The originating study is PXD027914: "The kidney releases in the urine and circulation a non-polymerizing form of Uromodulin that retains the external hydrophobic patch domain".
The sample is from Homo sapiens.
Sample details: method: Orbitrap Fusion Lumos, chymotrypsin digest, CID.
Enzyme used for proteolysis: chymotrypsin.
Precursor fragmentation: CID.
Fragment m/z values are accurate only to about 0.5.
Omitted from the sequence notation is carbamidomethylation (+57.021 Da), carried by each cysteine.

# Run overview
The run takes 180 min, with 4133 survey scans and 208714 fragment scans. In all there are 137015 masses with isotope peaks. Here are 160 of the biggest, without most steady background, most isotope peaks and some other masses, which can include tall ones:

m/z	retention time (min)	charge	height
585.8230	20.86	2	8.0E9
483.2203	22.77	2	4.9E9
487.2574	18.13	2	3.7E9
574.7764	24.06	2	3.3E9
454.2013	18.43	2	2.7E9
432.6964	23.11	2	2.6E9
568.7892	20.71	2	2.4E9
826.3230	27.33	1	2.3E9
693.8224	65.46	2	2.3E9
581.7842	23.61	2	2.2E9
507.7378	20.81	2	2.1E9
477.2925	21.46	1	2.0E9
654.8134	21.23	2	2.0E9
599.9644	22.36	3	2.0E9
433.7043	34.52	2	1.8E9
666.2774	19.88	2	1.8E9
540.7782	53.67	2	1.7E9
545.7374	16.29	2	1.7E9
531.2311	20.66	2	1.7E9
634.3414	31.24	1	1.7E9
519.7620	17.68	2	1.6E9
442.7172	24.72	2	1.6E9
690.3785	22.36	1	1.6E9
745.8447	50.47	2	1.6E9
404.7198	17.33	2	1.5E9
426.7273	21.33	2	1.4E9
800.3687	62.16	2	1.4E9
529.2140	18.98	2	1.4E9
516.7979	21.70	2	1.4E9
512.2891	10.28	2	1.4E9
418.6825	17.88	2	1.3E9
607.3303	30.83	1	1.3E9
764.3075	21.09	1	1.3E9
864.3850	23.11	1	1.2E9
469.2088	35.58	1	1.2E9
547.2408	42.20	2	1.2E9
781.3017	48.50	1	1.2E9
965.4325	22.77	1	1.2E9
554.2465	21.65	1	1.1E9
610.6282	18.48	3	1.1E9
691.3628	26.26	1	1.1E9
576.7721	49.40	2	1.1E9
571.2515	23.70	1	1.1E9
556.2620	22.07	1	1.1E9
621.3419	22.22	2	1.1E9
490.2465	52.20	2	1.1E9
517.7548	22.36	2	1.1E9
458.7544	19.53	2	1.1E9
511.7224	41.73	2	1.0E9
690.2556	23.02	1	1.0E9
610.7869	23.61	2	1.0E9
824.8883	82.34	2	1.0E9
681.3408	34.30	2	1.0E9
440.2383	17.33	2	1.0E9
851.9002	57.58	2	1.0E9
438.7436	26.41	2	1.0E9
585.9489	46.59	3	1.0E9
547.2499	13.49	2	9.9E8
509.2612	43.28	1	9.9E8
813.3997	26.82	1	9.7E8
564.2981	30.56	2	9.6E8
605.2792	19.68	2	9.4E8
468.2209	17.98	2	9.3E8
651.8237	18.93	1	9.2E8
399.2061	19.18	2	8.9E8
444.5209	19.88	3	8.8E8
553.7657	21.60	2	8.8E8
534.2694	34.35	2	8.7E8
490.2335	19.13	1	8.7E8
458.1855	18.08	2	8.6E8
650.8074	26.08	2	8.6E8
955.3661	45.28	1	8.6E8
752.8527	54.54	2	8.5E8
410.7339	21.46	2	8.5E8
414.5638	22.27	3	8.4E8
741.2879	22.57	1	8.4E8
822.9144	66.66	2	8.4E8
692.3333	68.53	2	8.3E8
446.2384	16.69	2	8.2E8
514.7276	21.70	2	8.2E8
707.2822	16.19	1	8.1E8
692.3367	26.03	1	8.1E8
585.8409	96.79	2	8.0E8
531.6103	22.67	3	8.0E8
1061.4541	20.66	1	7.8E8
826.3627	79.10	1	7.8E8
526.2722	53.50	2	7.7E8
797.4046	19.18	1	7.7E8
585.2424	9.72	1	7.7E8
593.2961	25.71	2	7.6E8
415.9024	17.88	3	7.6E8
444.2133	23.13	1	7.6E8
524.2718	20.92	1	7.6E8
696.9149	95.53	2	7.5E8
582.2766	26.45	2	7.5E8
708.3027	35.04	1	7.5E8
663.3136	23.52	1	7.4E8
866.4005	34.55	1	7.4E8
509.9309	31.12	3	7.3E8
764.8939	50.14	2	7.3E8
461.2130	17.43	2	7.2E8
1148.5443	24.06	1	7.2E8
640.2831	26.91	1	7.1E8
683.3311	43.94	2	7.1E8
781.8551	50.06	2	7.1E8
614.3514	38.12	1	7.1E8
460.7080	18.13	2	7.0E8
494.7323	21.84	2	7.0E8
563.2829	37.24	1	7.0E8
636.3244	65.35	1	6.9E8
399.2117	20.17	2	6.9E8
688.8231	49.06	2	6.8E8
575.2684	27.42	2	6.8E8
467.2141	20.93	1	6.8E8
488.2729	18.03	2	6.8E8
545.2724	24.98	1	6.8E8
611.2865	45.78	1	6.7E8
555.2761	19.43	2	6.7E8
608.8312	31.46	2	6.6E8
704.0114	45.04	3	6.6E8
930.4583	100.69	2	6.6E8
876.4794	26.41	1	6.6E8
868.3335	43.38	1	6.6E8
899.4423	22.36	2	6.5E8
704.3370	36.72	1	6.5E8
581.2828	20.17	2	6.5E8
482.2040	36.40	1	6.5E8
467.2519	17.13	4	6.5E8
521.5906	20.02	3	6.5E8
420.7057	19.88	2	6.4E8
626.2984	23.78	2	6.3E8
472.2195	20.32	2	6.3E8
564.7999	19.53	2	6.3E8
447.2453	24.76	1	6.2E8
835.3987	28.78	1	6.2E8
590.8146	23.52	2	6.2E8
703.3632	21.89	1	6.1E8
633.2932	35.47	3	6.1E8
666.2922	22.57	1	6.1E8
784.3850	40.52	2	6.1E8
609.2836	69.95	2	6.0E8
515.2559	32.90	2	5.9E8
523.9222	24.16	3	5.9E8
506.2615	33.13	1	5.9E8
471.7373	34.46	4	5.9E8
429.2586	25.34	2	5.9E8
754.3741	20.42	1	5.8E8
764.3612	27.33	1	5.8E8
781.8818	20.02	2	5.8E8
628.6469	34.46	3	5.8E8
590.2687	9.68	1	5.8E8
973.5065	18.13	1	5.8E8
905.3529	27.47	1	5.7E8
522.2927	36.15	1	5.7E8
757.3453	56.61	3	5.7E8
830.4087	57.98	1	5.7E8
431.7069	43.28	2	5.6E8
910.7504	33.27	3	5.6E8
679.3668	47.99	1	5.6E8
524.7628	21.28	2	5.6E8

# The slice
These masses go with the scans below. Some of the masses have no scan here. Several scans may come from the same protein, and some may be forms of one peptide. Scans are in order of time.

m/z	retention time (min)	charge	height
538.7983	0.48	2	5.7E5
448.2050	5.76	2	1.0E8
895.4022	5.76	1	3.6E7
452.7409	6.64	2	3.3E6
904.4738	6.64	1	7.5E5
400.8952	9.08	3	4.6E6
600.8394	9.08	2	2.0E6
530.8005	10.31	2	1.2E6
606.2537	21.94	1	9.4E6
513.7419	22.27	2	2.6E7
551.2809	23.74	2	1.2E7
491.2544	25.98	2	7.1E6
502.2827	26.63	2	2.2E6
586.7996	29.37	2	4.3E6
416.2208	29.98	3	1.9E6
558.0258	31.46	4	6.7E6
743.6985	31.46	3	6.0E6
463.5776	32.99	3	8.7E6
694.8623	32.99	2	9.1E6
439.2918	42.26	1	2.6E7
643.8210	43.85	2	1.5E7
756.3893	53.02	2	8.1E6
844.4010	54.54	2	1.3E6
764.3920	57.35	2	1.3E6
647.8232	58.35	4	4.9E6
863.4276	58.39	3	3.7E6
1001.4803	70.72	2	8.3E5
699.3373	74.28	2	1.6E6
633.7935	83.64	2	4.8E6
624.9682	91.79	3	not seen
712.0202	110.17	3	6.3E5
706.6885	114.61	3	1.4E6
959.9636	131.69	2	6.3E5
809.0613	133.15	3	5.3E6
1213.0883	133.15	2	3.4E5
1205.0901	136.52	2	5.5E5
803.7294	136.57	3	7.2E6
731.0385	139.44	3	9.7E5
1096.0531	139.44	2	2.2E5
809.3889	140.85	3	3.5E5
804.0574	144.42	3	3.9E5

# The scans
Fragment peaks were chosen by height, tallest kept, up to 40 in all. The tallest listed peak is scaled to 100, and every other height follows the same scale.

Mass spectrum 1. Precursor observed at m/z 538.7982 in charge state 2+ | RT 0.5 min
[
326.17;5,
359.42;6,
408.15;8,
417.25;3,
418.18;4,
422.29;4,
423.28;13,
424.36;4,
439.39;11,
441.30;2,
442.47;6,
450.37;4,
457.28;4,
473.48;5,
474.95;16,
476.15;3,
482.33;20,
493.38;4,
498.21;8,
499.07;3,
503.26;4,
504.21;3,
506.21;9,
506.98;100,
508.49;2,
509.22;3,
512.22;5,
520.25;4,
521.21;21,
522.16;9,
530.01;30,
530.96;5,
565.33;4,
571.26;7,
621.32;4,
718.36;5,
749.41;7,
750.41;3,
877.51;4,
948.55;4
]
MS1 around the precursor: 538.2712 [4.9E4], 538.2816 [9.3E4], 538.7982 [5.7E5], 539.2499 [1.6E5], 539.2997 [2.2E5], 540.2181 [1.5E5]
Peaks accounted for:
  439.39 y7^2
  474.95 y8^2
  506.21 y4
  530.01 p-H2O^2
  571.26 b5
  621.32 y5
  718.36 b6
  749.41 y6
  750.41 y6 13C
  877.51 y7
  948.55 y8
Potential peptides:
* KAKQDM(+15.99)ARL	0.99

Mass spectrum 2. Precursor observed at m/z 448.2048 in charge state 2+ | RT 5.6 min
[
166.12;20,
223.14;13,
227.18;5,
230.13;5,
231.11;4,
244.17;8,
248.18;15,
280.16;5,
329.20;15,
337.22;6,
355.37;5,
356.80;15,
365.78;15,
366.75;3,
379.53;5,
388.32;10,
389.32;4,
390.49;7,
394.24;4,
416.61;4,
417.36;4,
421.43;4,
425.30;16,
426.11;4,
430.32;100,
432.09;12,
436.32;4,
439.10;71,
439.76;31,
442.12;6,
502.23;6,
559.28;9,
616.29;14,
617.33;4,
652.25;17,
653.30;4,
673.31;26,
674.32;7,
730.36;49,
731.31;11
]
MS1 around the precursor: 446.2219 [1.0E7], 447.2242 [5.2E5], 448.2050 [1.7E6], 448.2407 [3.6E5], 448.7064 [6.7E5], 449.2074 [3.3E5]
Peaks accounted for:
  166.12 y1
  223.14 y2
  227.18 b2-NH3
  244.17 b2
  280.16 y3
  337.22 y4
  365.78 b10^2
  388.32 b4
  394.24 y5
  439.10 p-H2O^2
  502.23 b6
  559.28 b7
  616.29 b8
  617.33 b8 13C
  652.25 y9
  653.30 y9 13C
  673.31 b9
  674.32 b9 13C
  730.36 b10
  731.31 b10 13C
Potential peptides:
* SRSGGGGGGGF	0.99

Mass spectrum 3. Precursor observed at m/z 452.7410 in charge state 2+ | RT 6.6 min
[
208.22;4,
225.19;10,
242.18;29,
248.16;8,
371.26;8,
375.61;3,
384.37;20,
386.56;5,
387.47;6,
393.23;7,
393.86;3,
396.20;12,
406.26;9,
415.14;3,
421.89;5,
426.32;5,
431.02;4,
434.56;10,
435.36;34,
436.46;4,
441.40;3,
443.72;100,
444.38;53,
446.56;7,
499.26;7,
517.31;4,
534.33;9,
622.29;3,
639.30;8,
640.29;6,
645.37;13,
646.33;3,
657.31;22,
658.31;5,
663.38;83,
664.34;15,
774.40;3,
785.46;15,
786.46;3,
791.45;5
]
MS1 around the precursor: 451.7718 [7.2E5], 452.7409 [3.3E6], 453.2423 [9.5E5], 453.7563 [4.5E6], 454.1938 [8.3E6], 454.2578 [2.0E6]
Peaks accounted for:
  225.19 b2-NH3
  242.18 b2
  248.16 y2
  371.26 b3
  396.20 y7^2
  406.26 y4
  443.72 p-H2O^2
  499.26 b4
  517.31 y5-NH3
  534.33 y5
  639.30 b6-H2O
  645.37 y6-H2O
  657.31 b6
  658.31 b6 13C
  663.38 y6
  664.34 y6 13C
  774.40 y7-NH3
  785.46 b7
  786.46 b7 13C
  791.45 y7
Potential peptides:
* LQEQGTKT	0.99

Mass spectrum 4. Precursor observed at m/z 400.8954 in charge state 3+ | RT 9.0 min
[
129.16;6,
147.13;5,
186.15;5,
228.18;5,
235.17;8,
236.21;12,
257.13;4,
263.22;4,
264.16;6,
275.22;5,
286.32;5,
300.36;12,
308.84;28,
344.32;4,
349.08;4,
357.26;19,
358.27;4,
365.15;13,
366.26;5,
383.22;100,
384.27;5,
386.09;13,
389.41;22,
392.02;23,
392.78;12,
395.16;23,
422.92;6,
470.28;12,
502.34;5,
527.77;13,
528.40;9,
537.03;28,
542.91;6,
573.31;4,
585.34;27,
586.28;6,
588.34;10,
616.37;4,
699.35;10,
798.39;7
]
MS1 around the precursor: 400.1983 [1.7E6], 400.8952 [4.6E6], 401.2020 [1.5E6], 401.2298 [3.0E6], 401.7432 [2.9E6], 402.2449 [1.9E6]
Peaks accounted for:
  147.13 y1
  228.18 b2
  257.13 y2-H2O
  275.22 y2
  308.84 y5^2
  357.26 b3
  358.27 b3 13C
  395.16 p-H2O^3
  422.92 y7^2
  470.28 b4
  502.34 y4
  527.77 b9^2
  585.34 b5
  586.28 b5 13C
  616.37 y5
  699.35 b6
  798.39 b7
Potential peptides:
* RAEIDNVKKQ	0.99

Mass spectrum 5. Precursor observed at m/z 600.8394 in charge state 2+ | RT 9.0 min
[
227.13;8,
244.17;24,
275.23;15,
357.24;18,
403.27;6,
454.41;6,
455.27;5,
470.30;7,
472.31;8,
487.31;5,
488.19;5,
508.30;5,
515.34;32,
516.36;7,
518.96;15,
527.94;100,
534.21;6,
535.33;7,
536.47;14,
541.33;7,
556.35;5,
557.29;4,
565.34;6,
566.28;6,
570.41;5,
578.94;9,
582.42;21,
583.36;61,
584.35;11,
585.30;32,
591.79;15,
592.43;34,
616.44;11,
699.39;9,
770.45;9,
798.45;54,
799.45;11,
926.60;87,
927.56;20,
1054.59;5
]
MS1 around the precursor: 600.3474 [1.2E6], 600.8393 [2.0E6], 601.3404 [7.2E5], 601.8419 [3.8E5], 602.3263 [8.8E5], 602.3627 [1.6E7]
The same neutral mass as scan 4, in a different charge state and at about the same time. The peaks in common include scan 4's b3, b4, b5, b6, b7, b9^2, y2 and y5.
Peaks accounted for:
  275.23 y2
  357.24 b3
  403.27 y3
  470.30 b4
  487.31 y8^2
  518.96 b9-H2O^2
  527.94 b9^2
  585.30 b5
  591.79 p-H2O^2
  616.44 y5
  699.39 b6
  770.45 a7
  798.45 b7
  799.45 b7 13C
  926.60 b8
  927.56 b8 13C
  1054.59 b9
Potential peptides:
* RAEIDNVKKQ	0.99

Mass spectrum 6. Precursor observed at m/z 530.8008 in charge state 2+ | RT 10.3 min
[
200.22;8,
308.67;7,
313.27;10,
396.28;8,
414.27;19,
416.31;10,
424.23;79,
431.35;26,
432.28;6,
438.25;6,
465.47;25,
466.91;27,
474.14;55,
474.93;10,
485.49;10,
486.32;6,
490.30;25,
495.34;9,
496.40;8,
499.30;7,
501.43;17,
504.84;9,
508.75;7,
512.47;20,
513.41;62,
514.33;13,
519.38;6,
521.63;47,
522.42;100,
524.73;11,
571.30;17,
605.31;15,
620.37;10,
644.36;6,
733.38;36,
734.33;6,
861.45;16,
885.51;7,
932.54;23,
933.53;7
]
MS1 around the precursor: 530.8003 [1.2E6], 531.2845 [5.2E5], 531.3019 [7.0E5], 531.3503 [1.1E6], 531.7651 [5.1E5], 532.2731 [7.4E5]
Compared with scan 1, this peptide measures about 15.99 Da lighter. Shared peaks include that scan's b5. Shifted by that mass, divided by the ion's charge: that scan's y4 to 490.30, y5 to 605.31, y6 to 733.38, y7 to 861.45, y7^2 to 431.35.
Peaks accounted for:
  200.22 b2
  431.35 y7^2
  438.25 b4-H2O
  465.47 b8^2
  466.91 y8^2
  490.30 y4
  521.63 p-H2O^2
  571.30 b5
  605.31 y5
  733.38 y6
  734.33 y6 13C
  861.45 y7
  932.54 y8
  933.53 y8 13C
Potential peptides:
* KAKQDMARL	0.99

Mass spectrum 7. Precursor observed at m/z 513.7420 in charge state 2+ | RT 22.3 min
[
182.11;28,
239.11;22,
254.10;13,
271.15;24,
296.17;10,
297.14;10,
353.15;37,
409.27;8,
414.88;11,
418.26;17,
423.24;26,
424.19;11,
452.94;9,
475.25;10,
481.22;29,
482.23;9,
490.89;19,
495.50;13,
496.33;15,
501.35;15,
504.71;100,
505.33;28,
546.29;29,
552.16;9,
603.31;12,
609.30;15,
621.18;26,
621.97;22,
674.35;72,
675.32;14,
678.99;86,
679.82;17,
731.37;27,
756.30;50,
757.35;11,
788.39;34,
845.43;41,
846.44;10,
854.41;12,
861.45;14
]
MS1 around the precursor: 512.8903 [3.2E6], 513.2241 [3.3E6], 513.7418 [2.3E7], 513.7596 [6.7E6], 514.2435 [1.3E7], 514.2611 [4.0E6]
Peaks accounted for:
  182.11 y1
  239.11 y2
  254.10 b2-NH3
  271.15 b2
  296.17 y3
  353.15 y4
  418.26 b3
  424.19 y5
  475.25 b4
  481.22 y6
  482.23 y6 13C
  504.71 p-H2O^2
  546.29 b5
  552.16 y7
  603.31 b6
  609.30 y8
  674.35 b7
  675.32 b7 13C
  731.37 b8
  756.30 y9
  757.35 y9 13C
  788.39 b9
  845.43 b10
  846.44 b10 13C
Potential peptides:
* NRFGAGAGGGY	0.99

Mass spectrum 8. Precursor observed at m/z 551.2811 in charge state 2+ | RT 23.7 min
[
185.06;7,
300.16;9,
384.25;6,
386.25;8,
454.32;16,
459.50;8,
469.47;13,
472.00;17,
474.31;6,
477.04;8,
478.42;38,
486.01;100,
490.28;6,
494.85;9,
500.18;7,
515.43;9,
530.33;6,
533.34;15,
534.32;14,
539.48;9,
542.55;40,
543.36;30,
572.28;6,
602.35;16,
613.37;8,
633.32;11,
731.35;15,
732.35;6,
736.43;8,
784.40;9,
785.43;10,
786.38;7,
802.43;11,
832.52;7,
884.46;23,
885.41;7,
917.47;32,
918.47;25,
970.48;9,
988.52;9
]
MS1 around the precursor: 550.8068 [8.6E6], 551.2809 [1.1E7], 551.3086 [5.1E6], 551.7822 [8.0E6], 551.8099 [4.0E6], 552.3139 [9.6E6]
Peaks accounted for:
  185.06 b2
  300.16 b3
  459.50 y8^2
  474.31 y4
  486.01 b9^2 or y9-H2O^2
  494.85 y9^2
  500.18 b5
  542.55 p-H2O^2
  602.35 y5
  731.35 y6
  732.35 y6 13C
  784.40 b7
  785.43 y7-NH3
  802.43 y7
  917.47 y8
  970.48 b9
  988.52 y9
Potential peptides:
* IADAEQRGEL	0.99

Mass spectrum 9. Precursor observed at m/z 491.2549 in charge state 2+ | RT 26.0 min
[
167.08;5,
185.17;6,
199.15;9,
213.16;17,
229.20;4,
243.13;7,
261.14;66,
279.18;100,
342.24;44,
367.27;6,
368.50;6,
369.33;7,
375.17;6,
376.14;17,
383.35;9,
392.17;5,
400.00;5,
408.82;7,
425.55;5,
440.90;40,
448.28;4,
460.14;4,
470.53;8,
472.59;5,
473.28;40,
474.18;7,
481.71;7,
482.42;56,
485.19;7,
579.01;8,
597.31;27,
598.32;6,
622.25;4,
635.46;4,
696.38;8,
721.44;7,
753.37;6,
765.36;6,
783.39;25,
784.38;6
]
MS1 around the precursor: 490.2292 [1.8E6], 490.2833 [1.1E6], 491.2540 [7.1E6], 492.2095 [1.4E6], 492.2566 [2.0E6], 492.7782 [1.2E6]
Peaks accounted for:
  199.15 b2
  367.27 b4-H2O
  383.35 y7-H2O^2
  392.17 y7^2
  440.90 y8^2
  482.42 p-H2O^2
  597.31 y5
  598.32 y5 13C
  696.38 y6
  765.36 y7-H2O
  783.39 y7
  784.38 y7 13C
Potential peptides:
* TPSVSRTSF	0.99

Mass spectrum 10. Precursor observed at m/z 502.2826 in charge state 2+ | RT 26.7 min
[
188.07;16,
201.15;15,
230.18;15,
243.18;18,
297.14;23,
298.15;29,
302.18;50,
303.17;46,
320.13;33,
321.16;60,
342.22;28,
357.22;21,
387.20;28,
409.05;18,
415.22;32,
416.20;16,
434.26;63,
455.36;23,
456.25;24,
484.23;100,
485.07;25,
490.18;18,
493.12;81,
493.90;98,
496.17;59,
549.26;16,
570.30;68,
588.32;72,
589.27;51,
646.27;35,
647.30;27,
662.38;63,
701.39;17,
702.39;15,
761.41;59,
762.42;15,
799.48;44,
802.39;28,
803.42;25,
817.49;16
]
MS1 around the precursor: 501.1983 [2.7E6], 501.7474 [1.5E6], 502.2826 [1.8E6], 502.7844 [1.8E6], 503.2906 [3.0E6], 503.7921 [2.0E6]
Peaks accounted for:
  188.07 y1-NH3
  243.18 b2
  342.22 b3
  434.26 y3
  455.36 b4
  493.12 p-H2O^2
  549.26 y4
  570.30 b5
  662.38 y5
  761.41 y6
  762.42 y6 13C
  799.48 b7
Potential peptides:
* NKVLDTKW	0.99

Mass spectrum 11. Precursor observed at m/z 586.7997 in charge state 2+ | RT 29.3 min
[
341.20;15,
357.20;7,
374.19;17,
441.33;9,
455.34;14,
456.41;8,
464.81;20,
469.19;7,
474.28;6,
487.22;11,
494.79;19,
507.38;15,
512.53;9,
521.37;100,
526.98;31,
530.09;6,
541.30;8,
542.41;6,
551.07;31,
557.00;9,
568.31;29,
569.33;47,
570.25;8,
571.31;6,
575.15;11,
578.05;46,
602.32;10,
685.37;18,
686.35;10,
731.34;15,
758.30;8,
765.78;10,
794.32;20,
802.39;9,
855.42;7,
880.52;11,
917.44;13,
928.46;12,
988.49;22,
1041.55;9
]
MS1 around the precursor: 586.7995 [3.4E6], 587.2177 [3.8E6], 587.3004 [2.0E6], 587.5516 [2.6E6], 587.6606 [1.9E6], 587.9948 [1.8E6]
Relative to scan 8, this peptide measures about 71.04 Da heavier. Recurring here: scan 8's y4, y5, y6, y7, y8, y9 and y9^2. Shifted by that mass: that scan's b5 to 571.31 (b6 here), b7 to 855.42 (b8 here), b9 to 1041.55 (b10 here).
Peaks accounted for:
  357.20 y6-H2O^2
  474.28 y4
  494.79 y9^2
  521.37 b10^2
  551.07 y10^2
  571.31 b6
  578.05 p-H2O^2
  602.32 y5
  731.34 y6
  802.39 y7
  855.42 b8
  917.44 y8
  988.49 y9
  1041.55 b10
Potential peptides:
* AIADAEQRGEL	0.99

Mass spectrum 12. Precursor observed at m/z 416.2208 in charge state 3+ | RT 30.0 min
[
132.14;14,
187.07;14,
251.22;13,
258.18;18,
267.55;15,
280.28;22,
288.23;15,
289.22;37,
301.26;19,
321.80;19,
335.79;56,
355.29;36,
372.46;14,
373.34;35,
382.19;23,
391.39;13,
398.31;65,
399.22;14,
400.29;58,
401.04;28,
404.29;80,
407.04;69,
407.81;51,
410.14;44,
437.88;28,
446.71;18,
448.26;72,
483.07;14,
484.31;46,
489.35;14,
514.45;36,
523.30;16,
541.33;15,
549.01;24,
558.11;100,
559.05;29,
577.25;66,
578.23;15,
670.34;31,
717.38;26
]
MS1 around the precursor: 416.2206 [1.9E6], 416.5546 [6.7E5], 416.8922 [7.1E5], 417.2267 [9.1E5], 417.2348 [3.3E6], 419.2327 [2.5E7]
Peaks accounted for:
  132.14 y1
  288.23 y2
  289.22 y4^2
  335.79 b6^2
  355.29 b3
  382.19 y6^2
  391.39 b7-H2O^2
  400.29 b7^2
  410.14 p-H2O^3
  437.88 y7-H2O^2
  446.71 y7^2
  448.26 y3
  484.31 b4
  523.30 b5-H2O
  541.33 b5
  558.11 b9^2
  577.25 y4
  578.23 y4 13C
  670.34 b6
Potential peptides:
* KLLEGEECRL	0.99

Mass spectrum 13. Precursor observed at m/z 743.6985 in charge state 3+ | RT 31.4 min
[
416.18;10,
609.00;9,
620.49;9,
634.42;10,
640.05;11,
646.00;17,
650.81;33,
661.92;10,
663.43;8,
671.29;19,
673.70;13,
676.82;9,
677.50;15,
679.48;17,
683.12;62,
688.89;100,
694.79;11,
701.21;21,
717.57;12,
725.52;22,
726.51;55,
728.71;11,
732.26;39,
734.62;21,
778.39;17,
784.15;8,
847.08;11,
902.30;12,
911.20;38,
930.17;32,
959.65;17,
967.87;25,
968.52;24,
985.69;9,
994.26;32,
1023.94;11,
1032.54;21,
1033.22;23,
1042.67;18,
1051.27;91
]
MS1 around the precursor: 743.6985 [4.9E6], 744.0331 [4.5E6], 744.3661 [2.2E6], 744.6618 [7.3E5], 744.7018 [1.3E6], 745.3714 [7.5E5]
Peaks accounted for:
  620.49 y15^3
  661.92 y11^2
  663.43 b5
  688.89 b17^3
  726.51 y12^2
  778.39 b6
  784.15 y13^2
  911.20 b15^2
  930.17 y15^2
  967.87 b16^2
  994.26 y16^2
  1032.54 b17^2
  1051.27 y17^2
Potential peptides:
* KNKYEDEINKRTTAENEF	0.99

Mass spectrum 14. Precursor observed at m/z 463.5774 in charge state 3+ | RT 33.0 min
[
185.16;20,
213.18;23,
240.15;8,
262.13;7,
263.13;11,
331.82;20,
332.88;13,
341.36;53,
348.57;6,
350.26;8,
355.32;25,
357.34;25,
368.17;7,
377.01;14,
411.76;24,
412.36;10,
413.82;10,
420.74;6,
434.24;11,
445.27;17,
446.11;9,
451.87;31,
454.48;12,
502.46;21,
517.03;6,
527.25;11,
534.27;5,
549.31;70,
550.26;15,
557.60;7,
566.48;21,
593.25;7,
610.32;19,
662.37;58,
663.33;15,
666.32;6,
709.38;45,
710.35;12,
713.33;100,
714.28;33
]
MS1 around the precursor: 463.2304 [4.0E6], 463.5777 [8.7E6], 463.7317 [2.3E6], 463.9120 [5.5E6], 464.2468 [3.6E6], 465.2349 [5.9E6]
Against scan 10, this peptide measures about 385.16 Da heavier. The peaks in common include scan 10's y3, y4 and y5.
Peaks accounted for:
  240.15 b2-H2O
  331.82 y5^2
  355.32 b6-H2O^2
  368.17 b3-H2O
  411.76 b7-H2O^2
  434.24 y3
  445.27 y7^2
  502.46 y8^2
  549.31 y4
  550.26 y4 13C
  566.48 y9^2
  610.32 b5-H2O
  662.37 y5
  663.33 y5 13C
Potential peptides:
* EQQNKVLDTKW	0.99

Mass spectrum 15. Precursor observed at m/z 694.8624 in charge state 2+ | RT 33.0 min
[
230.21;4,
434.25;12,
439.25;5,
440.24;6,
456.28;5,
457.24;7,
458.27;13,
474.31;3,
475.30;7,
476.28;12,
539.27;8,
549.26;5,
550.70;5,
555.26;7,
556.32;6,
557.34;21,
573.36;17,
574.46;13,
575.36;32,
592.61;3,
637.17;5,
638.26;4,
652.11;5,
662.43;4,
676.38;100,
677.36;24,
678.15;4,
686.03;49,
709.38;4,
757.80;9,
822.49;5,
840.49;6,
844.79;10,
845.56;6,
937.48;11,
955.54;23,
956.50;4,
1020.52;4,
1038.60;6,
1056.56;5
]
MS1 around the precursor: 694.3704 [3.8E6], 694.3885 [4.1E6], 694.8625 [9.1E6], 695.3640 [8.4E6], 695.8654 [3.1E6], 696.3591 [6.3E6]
The same neutral mass as scan 14, in a different charge state and at about the same time. Shared peaks include scan 14's y3, y4 and y5.
Peaks accounted for:
  230.21 a2
  434.25 y3
  549.26 y4
  557.34 y9-H2O^2
  662.43 y5
  686.03 p-H2O^2
  709.38 b6-H2O
  822.49 b7-H2O
  840.49 b7
  937.48 b8-H2O
  955.54 b8
  956.50 b8 13C
  1038.60 b9-H2O
  1056.56 b9
Potential peptides:
* EQQNKVLDTKW	0.99

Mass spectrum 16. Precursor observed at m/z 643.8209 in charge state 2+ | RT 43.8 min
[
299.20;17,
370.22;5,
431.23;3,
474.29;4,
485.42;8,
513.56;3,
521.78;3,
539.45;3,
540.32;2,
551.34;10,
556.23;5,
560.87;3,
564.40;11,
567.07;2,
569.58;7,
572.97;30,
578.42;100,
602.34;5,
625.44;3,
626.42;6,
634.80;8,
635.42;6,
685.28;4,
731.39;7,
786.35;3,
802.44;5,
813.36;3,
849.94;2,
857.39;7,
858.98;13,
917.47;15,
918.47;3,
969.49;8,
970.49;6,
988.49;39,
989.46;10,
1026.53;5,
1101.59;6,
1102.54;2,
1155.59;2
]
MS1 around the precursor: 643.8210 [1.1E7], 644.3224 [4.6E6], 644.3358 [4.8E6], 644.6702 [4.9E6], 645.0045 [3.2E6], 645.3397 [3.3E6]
Against scan 11, this peptide measures about 114.04 Da heavier. Recurring here: that scan's y4, y5, y6, y7, y8, y9 and y10^2. Shifted by that mass, divided by the ion's charge: that scan's b6 to 685.28 (b7 here), b8 to 969.49 (b9 here), b10^2 to 578.42 (b11^2 here).
Peaks accounted for:
  299.20 b3
  370.22 b4
  474.29 y4
  551.34 y10^2
  556.23 b6
  578.42 b11^2
  602.34 y5
  634.80 p-H2O^2
  685.28 b7
  731.39 y6
  802.44 y7
  813.36 b8
  917.47 y8
  918.47 y8 13C
  969.49 b9
  988.49 y9
  989.46 y9 13C
  1026.53 b10
  1101.59 y10
  1102.54 y10 13C
Potential peptides:
* NAIADAEQRGEL	0.99

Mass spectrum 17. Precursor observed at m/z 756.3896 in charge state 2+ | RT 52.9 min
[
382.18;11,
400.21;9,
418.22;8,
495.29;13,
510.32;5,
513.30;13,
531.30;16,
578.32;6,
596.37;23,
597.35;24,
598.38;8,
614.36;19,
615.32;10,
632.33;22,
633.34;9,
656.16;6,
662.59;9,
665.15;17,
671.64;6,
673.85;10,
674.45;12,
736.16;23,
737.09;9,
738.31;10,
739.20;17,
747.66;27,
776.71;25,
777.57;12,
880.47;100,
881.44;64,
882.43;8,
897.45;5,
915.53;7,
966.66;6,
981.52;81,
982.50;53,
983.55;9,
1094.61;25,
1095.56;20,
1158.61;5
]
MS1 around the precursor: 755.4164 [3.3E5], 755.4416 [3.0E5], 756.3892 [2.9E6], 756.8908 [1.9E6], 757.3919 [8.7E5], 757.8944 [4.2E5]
Peaks accounted for:
  400.21 b5-H2O
  418.22 b5
  510.32 y4
  513.30 b6-H2O
  531.30 b6
  597.35 y5
  598.38 y5 13C
  614.36 b7-H2O
  615.32 b7-H2O 13C
  632.33 b7
  633.34 b7 13C
  662.59 y13^2
  673.85 b14^2
  747.66 p-H2O^2
  880.47 y8
  881.44 y8 13C
  897.45 b10-H2O
  915.53 b10
  981.52 y9
  982.50 y9 13C
  1094.61 y10
  1095.56 y10 13C
  1158.61 b12
Potential peptides:
* STASAITPSVSRTSF	0.99

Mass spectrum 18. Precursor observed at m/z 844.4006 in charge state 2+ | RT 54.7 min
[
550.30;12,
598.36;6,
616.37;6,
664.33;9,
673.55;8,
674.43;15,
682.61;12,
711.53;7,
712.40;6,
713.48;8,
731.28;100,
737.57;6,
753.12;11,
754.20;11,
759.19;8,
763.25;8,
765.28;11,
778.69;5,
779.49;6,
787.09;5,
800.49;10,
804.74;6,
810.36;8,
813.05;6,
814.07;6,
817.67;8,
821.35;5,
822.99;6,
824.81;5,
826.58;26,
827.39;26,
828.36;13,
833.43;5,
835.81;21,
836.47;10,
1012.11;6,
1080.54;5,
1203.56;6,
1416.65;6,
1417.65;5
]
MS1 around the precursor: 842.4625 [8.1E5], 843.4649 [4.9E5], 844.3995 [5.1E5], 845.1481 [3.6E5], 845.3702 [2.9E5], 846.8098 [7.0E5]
Peaks accounted for:
  1416.65 b13
  1417.65 b13 13C
Potential peptides:
* LEGEECRLSGEGVGPV	0.45

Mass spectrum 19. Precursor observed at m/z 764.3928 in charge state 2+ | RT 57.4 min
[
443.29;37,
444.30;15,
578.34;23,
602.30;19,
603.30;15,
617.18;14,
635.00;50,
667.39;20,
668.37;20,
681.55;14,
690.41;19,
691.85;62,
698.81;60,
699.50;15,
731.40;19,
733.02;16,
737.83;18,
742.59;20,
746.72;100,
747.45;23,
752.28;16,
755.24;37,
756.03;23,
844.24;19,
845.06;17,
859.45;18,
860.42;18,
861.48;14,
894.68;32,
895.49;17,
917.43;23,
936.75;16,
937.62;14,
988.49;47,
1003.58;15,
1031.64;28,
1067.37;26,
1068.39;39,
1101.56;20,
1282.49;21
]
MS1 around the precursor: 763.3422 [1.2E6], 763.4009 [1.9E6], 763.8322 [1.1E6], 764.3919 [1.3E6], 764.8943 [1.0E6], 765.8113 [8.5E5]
Against scan 16, the neutral mass is about 241.14 Da heavier. Shared peaks include that scan's y5, y6, y8, y9 and y10.
Peaks accounted for:
  602.30 y5
  698.81 b13^2 or y13-H2O^2
  731.40 y6
  755.24 p-H2O^2
  917.43 y8
  988.49 y9
  1101.56 y10
Potential peptides:
* LQNAIADAEQRGEL	0.90

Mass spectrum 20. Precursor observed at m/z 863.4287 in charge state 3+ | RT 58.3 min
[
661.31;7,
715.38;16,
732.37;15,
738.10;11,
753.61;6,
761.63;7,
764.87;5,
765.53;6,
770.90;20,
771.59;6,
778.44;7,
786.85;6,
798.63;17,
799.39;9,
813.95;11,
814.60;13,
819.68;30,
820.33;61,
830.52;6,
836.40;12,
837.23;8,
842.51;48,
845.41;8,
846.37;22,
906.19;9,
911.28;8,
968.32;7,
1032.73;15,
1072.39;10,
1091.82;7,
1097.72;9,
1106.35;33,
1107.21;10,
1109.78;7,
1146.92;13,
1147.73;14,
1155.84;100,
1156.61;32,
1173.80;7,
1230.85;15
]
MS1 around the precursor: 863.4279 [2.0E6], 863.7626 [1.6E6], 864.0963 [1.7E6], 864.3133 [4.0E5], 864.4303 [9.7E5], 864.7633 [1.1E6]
Against scan 13, the neutral mass is about 359.19 Da heavier. Recurring here: that scan's b6, b15^2 and b17^2. Shifted by that mass, divided by the ion's charge: that scan's y12^2 to 906.19 (y15^2 here), y15^2 to 1109.78 (y18^2 here), y16^2 to 1173.80 (y19^2 here), y17^2 to 1230.85 (y20^2 here).
Peaks accounted for:
  770.90 b19^3
  778.44 b6
  819.68 b20^3
  846.37 b14^2
  906.19 y15^2
  911.28 b15^2
  1032.73 b17^2
  1106.35 b18^2
  1109.78 y18^2
  1155.84 b19^2
  1173.80 y19^2
  1230.85 y20^2
Potential peptides:
* KNKYEDEINKRTTAENEFVM(+15.99)L	0.99

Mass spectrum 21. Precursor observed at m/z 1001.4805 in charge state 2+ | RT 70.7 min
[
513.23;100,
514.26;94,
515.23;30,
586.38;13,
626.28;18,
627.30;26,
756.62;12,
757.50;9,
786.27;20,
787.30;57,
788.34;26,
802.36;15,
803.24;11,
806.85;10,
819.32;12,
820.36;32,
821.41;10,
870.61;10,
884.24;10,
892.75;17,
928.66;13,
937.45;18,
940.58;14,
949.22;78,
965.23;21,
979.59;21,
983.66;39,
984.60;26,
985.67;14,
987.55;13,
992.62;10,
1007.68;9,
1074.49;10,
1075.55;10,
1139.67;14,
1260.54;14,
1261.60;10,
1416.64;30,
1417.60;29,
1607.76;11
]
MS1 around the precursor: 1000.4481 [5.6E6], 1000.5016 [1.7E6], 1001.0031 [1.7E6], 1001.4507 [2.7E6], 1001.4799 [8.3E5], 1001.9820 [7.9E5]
Peaks accounted for:
  586.38 y6
  787.30 y15^2
  928.66 y10
  949.22 b18^2
  987.55 b8
  992.62 p-H2O^2
  1074.49 b9
  1260.54 b11
  1261.60 b11 13C
  1416.64 b13
  1417.60 b13 13C
Potential peptides:
* LEGEECRLSGEGVGPVNIS	0.90

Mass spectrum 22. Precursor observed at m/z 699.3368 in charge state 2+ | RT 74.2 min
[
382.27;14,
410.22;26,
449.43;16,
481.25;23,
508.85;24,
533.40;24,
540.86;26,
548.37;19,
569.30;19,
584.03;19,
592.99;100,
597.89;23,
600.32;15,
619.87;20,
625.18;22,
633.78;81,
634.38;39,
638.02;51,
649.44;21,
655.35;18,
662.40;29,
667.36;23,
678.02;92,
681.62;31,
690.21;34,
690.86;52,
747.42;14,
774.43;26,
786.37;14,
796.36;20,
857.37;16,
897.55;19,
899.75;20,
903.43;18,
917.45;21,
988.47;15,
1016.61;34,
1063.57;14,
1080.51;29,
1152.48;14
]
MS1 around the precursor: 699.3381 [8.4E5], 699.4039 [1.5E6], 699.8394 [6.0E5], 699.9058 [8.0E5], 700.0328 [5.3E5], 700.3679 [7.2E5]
Relative to scan 16, the neutral mass is about 111.03 Da heavier. Shared peaks include scan 16's y8 and y9. Moved by the same mass: that scan's b3 to 410.22 (b4 here), b4 to 481.25 (b5 here), b6 to 667.36 (b7 here), b7 to 796.36 (b8 here), b9 to 1080.51 (b10 here).
Peaks accounted for:
  382.27 a4
  410.22 b4
  481.25 b5
  540.86 b10^2
  569.30 b11^2
  633.78 b12^2
  667.36 b7
  690.21 p-H2O^2
  796.36 b8
  917.45 y8
  988.47 y9
  1063.57 b10-NH3
  1080.51 b10
Potential peptides:
* (-17.03)-QNAIADAEQRGEL	0.99

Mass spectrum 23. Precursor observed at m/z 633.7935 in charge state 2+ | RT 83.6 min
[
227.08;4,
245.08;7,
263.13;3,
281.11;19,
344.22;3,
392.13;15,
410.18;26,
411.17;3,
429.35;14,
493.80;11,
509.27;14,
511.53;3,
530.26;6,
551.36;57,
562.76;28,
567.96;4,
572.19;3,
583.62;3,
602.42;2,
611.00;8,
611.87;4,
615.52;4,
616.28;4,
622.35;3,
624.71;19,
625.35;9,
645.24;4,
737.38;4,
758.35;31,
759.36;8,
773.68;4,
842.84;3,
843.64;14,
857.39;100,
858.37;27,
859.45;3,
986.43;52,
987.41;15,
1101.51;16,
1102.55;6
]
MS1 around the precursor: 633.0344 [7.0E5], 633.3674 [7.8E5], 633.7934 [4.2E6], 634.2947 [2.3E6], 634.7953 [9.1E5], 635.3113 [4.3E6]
Peaks accounted for:
  263.13 y2-H2O
  281.11 y2
  392.13 y3-H2O
  410.18 y3
  411.17 y3 13C
  429.35 b7^2
  493.80 b8^2
  509.27 y4
  530.26 b4
  551.36 b9^2
  622.35 y5
  624.71 p-H2O^2
  645.24 b5
  737.38 y6
  758.35 b6
  759.36 b6 13C
  857.39 b7
  858.37 b7 13C
  986.43 b8
  987.41 b8 13C
  1101.51 b9
  1102.55 b9 13C
Potential peptides:
* RNMQDLVEDF	0.99

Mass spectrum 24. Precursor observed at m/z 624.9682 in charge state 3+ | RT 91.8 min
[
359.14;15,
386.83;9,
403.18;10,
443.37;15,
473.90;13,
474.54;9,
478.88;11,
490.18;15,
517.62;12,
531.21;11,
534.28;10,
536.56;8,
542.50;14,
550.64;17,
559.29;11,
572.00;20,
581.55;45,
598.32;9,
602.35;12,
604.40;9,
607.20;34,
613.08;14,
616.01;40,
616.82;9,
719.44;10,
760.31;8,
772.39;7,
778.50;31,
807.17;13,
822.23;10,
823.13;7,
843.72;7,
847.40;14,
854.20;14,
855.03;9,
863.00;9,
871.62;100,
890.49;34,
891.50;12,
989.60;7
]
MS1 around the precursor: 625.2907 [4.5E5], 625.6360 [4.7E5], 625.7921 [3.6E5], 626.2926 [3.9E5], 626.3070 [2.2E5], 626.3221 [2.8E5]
Against scan 22, this peptide measures about 475.22 Da heavier. Moved by the same mass, divided by the ion's charge: scan 22's b10^2 to 778.50 (b14^2 here), b11^2 to 807.17 (b15^2 here), b12^2 to 871.62 (b16^2 here).
Peaks accounted for:
  443.37 b8^2
  478.88 b9^2
  536.56 b10^2
  559.29 a5
  572.00 b11^2
  602.35 y5
  772.39 b7
  778.50 b14^2
  807.17 b15^2
  871.62 b16^2
Potential peptides:
* CANLQNAIADAEQRGEL	0.90

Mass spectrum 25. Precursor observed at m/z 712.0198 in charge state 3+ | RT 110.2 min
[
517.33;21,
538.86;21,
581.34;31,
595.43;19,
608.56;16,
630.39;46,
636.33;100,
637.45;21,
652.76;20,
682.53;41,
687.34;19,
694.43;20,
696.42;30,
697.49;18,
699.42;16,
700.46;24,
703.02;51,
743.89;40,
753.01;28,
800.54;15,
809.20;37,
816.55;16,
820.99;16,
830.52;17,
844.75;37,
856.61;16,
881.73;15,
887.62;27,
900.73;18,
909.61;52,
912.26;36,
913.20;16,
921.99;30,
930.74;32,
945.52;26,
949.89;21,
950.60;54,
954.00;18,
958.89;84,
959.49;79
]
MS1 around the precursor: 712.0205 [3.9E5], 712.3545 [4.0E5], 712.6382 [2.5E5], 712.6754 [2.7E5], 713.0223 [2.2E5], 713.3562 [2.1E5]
Peaks accounted for:
  517.33 y5
  538.86 b9^2
  595.43 b10^2
  630.39 y6
  652.76 b11^2
  682.53 b18^3
  696.42 b12^2
  753.01 b13^2
  800.54 b14-H2O^2
  809.20 b14^2
  830.52 y8
  844.75 b15^2
  909.61 b16^2
  945.52 y9
  950.60 y17^2
  958.89 b17^2
Potential peptides:
* SM(+15.99)DNNRNLDLDSIIAEVKA	0.99

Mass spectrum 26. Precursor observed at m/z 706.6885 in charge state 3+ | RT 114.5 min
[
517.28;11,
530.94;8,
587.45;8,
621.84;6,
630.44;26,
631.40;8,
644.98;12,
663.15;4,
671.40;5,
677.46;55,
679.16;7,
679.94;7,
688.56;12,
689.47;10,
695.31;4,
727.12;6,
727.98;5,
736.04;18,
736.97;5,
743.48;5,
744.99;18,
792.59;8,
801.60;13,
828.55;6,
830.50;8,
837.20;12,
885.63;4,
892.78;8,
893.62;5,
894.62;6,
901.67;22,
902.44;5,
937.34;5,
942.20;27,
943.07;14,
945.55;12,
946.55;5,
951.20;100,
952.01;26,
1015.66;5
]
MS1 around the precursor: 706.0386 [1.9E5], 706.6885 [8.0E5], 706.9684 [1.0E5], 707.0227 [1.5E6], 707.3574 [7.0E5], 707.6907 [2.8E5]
Compared with scan 25, the neutral mass is about 15.99 Da lighter. Shared peaks include that scan's y5, y6, y8 and y9. Moved by the same mass, divided by the ion's charge: that scan's b9^2 to 530.94, b11^2 to 644.98, b12^2 to 688.56, b13^2 to 744.99, b14^2 to 801.60.
Peaks accounted for:
  517.28 y5
  530.94 b9^2
  630.44 y6
  631.40 y6 13C
  644.98 b11^2
  677.46 b18^3
  688.56 b12^2
  736.04 b13-H2O^2
  743.48 y7
  744.99 b13^2
  792.59 b14-H2O^2
  801.60 b14^2
  830.50 y8
  837.20 b15^2
  901.67 b16^2
  945.55 y9
  946.55 y9 13C
  951.20 b17^2
Potential peptides:
* SMDNNRNLDLDSIIAEVKA	0.99

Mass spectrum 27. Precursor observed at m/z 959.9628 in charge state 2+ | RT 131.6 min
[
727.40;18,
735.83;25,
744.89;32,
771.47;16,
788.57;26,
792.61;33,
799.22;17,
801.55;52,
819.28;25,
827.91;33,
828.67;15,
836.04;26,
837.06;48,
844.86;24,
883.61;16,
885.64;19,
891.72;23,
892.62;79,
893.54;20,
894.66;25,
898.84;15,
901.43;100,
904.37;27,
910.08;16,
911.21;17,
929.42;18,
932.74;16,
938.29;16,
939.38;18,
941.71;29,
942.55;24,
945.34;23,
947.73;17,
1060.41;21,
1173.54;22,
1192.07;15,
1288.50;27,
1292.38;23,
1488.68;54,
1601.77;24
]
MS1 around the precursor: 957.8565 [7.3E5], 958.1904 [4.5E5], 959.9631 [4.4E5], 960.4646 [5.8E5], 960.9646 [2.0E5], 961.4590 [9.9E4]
Relative to scan 26, the neutral mass is about 199.13 Da lighter. Recurring here: scan 26's b13^2, b14^2, b15^2 and b16^2.
Peaks accounted for:
  744.89 b13^2
  801.55 b14^2
  837.06 b15^2
  901.43 b16^2
  945.34 b8
  1060.41 b9
  1173.54 b10
  1288.50 b11
  1488.68 b13
  1601.77 b14
Potential peptides:
* SMDNNRNLDLDSIIAEV	0.99

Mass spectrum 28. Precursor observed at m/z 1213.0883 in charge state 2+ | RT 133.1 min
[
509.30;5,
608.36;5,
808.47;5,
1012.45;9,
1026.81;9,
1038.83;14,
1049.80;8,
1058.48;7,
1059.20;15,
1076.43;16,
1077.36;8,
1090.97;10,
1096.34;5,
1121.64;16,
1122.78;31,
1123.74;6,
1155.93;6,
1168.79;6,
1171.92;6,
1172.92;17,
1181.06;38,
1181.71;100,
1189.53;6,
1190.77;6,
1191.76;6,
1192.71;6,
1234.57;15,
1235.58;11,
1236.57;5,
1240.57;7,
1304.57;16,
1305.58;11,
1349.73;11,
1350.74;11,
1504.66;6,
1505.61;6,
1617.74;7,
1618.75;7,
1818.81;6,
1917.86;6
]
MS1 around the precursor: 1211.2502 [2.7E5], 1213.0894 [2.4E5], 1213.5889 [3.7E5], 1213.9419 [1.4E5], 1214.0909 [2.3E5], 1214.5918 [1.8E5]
Compared with scan 25, the neutral mass is about 291.12 Da heavier. Moved by the same mass, divided by the ion's charge: that scan's y5 to 808.47 (y7 here), y8 to 1121.64 (y10 here), y17^2 to 1096.34 (y19^2 here).
Peaks accounted for:
  509.30 y4
  608.36 y5
  808.47 y7
  1038.83 y18^2
  1058.48 b9-H2O
  1076.43 b9
  1077.36 b9 13C
  1096.34 y19^2
  1121.64 y10
  1122.78 b20^2
  1189.53 b10
  1304.57 b11
  1305.58 b11 13C
  1349.73 y12
  1350.74 y12 13C
  1504.66 b13
  1505.61 b13 13C
  1617.74 b14
  1618.75 b14 13C
Potential peptides:
* SM(+15.99)DNNRNLDLDSIIAEVKAQY	0.99

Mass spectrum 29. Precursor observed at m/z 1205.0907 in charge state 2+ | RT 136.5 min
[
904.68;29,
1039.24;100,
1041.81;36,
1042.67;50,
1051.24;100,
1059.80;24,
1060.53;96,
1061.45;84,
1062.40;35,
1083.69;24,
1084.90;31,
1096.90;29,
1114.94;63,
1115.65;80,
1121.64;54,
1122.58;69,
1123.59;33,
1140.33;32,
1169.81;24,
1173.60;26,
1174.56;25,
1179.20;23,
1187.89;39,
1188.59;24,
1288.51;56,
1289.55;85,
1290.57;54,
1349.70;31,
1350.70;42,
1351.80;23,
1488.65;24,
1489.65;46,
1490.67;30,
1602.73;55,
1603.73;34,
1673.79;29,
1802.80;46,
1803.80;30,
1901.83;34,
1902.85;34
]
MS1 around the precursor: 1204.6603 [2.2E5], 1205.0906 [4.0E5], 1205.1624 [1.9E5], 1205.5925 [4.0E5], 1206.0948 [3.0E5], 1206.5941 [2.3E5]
Compared with scan 28, this peptide measures about 16.00 Da lighter. Shared peaks include that scan's y10 and y12. Shifted by that mass: that scan's b9 to 1060.53, b10 to 1173.60, b11 to 1288.51, b13 to 1488.65.
Peaks accounted for:
  1060.53 b9
  1121.64 y10
  1173.60 b10
  1288.51 b11
  1349.70 y12
  1488.65 b13
  1673.79 y15-H2O
Potential peptides:
* SMDNNRNLDLDSIIAEVKAQY	0.90

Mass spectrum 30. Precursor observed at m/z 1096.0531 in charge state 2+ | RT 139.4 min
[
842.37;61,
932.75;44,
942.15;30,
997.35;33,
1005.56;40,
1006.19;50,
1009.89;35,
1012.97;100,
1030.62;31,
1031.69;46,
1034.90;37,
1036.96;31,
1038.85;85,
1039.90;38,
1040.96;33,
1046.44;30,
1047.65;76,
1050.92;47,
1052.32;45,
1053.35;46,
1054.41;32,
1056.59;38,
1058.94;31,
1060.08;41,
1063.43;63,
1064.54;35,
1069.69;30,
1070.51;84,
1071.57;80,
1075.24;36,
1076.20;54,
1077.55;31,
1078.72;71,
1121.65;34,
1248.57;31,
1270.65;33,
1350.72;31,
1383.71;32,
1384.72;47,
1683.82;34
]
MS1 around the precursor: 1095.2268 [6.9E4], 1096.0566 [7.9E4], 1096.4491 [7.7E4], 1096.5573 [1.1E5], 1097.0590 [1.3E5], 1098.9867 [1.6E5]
Compared with scan 29, this peptide measures about 218.08 Da lighter. The peaks in common include that scan's y10. Moved by the same mass: that scan's b9 to 842.37 (b7 here), b11 to 1070.51 (b9 here), b13 to 1270.65 (b11 here).
Peaks accounted for:
  842.37 b7
  1038.85 y18^2
  1070.51 b9
  1121.65 y10
  1270.65 b11
  1383.71 b12
Potential peptides:
* DNNRNLDLDSIIAEVKAQY	0.90

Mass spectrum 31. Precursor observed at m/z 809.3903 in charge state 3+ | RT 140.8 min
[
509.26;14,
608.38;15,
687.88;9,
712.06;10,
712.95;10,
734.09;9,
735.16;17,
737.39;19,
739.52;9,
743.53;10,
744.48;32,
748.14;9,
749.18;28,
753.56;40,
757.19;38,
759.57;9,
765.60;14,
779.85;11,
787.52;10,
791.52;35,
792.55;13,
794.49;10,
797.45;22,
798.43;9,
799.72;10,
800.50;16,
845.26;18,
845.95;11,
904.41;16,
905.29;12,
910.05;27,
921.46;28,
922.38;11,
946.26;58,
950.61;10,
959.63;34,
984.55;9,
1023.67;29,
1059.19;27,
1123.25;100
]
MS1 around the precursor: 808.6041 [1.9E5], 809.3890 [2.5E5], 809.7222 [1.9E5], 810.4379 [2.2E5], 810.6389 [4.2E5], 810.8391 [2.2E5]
Peaks accounted for:
  509.26 y4
  608.38 y5
  687.88 b12-H2O^2
  734.09 b6
  737.39 y6
  744.48 b13-H2O^2
  753.56 b13^2
  845.26 b15^2
  904.41 y8-NH3
  910.05 b16^2
  921.46 y8
  922.38 y8 13C
  950.61 b17-H2O^2
  959.63 b17^2
  1023.67 b18^2
  1059.19 b19^2
  1123.25 b20^2
Potential peptides:
* SM(+15.99)DNNRN(+0.98)LDLDSIIAEVKAQY	0.30
* SM(+15.99)DNN(+0.98)RNLDLDSIIAEVKAQY	0.30
* SM(+15.99)DN(+0.98)NRNLDLDSIIAEVKAQY	0.20
Localization is not certain.

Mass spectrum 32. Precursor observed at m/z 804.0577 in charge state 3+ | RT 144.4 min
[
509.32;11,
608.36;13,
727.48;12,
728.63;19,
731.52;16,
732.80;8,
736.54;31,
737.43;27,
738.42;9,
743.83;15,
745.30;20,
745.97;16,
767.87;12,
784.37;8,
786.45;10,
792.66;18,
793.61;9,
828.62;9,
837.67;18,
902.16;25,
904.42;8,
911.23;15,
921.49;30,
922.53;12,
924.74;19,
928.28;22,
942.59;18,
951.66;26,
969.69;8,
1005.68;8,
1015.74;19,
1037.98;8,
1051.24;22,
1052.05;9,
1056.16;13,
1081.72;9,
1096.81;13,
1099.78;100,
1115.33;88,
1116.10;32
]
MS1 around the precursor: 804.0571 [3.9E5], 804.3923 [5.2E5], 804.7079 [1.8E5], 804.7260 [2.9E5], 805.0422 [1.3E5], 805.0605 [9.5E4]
Peaks accounted for:
  509.32 y4
  608.36 y5
  732.80 y13^2
  736.54 b13-H2O^2
  745.30 b13^2
  837.67 b15^2 or y15-H2O^2
  902.16 b16^2
  921.49 y8
  922.53 y8 13C
  924.74 y16^2
  942.59 b17-H2O^2
  951.66 b17^2
  1015.74 b18^2
  1051.24 b19^2
  1096.81 y19^2
  1115.33 b20^2
Potential peptides:
* SMDNN(+0.98)RNLDLDSIIAEVKAQY	0.40
* SMDNNRN(+0.98)LDLDSIIAEVKAQY	0.30
* SMDN(+0.98)NRNLDLDSIIAEVKAQY	0.25
Localization is not certain.

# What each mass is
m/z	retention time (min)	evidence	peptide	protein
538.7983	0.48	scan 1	KAKQDM(+15.99)ARL	KRT5 (or a close relative), a contaminant
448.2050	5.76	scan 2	SRSGGGGGGGF	KRT5 (or a close relative), a contaminant
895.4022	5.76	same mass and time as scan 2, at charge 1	SRSGGGGGGGF	KRT5 (or a close relative), a contaminant
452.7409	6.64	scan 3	LQEQGTKT	KRT5 (or a close relative), a contaminant
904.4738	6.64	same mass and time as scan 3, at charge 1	LQEQGTKT	KRT5 (or a close relative), a contaminant
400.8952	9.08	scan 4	RAEIDNVKKQ	KRT5 (or a close relative), a contaminant
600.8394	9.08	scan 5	RAEIDNVKKQ	KRT5 (or a close relative), a contaminant
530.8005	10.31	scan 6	KAKQDMARL	KRT5 (or a close relative), a contaminant
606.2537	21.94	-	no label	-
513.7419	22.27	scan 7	NRFGAGAGGGY	KRT5 (or a close relative), a contaminant
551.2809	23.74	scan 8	IADAEQRGEL	KRT5 (or a close relative), a contaminant
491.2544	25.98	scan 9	TPSVSRTSF	KRT5 (or a close relative), a contaminant
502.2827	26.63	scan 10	NKVLDTKW	KRT5 (or a close relative), a contaminant
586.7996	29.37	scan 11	AIADAEQRGEL	KRT5 (or a close relative), a contaminant
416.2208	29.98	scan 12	KLLEGEECRL	KRT5 (or a close relative), a contaminant
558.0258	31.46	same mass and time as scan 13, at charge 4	KNKYEDEINKRTTAENEF	KRT5 (or a close relative), a contaminant
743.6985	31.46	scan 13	KNKYEDEINKRTTAENEF	KRT5 (or a close relative), a contaminant
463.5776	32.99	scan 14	EQQNKVLDTKW	KRT5 (or a close relative), a contaminant
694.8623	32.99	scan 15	EQQNKVLDTKW	KRT5 (or a close relative), a contaminant
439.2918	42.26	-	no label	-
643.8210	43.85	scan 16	NAIADAEQRGEL	KRT5 (or a close relative), a contaminant
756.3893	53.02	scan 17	STASAITPSVSRTSF	KRT5 (or a close relative), a contaminant
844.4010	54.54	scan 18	LEGEECRLSGEGVGPV (only a guess)	KRT5 (or a close relative), a contaminant, if the peptide is right
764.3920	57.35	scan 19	LQNAIADAEQRGEL	KRT5 (or a close relative), a contaminant
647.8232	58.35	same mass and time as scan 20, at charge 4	KNKYEDEINKRTTAENEFVM(+15.99)L	KRT5 (or a close relative), a contaminant
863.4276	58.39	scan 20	KNKYEDEINKRTTAENEFVM(+15.99)L	KRT5 (or a close relative), a contaminant
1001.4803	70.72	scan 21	LEGEECRLSGEGVGPVNIS	KRT5 (or a close relative), a contaminant
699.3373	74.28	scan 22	(-17.03)-QNAIADAEQRGEL	KRT5 (or a close relative), a contaminant
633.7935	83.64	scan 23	RNMQDLVEDF	KRT5 (or a close relative), a contaminant
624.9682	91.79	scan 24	CANLQNAIADAEQRGEL	KRT5 (or a close relative), a contaminant
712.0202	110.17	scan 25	SM(+15.99)DNNRNLDLDSIIAEVKA	KRT5 (or a close relative), a contaminant
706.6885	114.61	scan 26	SMDNNRNLDLDSIIAEVKA	KRT5 (or a close relative), a contaminant
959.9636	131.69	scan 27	SMDNNRNLDLDSIIAEV	KRT5 (or a close relative), a contaminant
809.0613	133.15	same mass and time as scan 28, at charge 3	SM(+15.99)DNNRNLDLDSIIAEVKAQY	KRT5 (or a close relative), a contaminant
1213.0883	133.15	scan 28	SM(+15.99)DNNRNLDLDSIIAEVKAQY	KRT5 (or a close relative), a contaminant
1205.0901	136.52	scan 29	SMDNNRNLDLDSIIAEVKAQY	KRT5 (or a close relative), a contaminant
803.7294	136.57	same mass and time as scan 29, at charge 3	SMDNNRNLDLDSIIAEVKAQY	KRT5 (or a close relative), a contaminant
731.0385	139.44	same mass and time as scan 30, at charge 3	DNNRNLDLDSIIAEVKAQY	KRT5 (or a close relative), a contaminant
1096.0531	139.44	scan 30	DNNRNLDLDSIIAEVKAQY	KRT5 (or a close relative), a contaminant
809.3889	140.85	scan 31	SM(+15.99)DNNRN(+0.98)LDLDSIIAEVKAQY (site uncertain)	KRT5 (or a close relative), a contaminant
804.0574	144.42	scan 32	SMDNN(+0.98)RNLDLDSIIAEVKAQY (site uncertain)	KRT5 (or a close relative), a contaminant

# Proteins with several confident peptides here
- Scans 1, 2, 3, 4, 5, 6, 7, 8, 9, 10, 11, 12, 13, 14, 15, 16, 17, 19, 20, 21, 22, 23, 24, 25, 26, 27, 28, 29, 30, 31 and 32: 24 peptides of Keratin, type II cytoskeletal 5 (KRT5, P13647), a common contaminant. These scans cover residues 18-32, 36-46, 85-95, 190-200, 203-210, 245-275, 326-346, 397-423, 441-449 and 472-492 of its 590 residues. 11 of the peptides could also come from a close relative. Scan 18 may belong here too.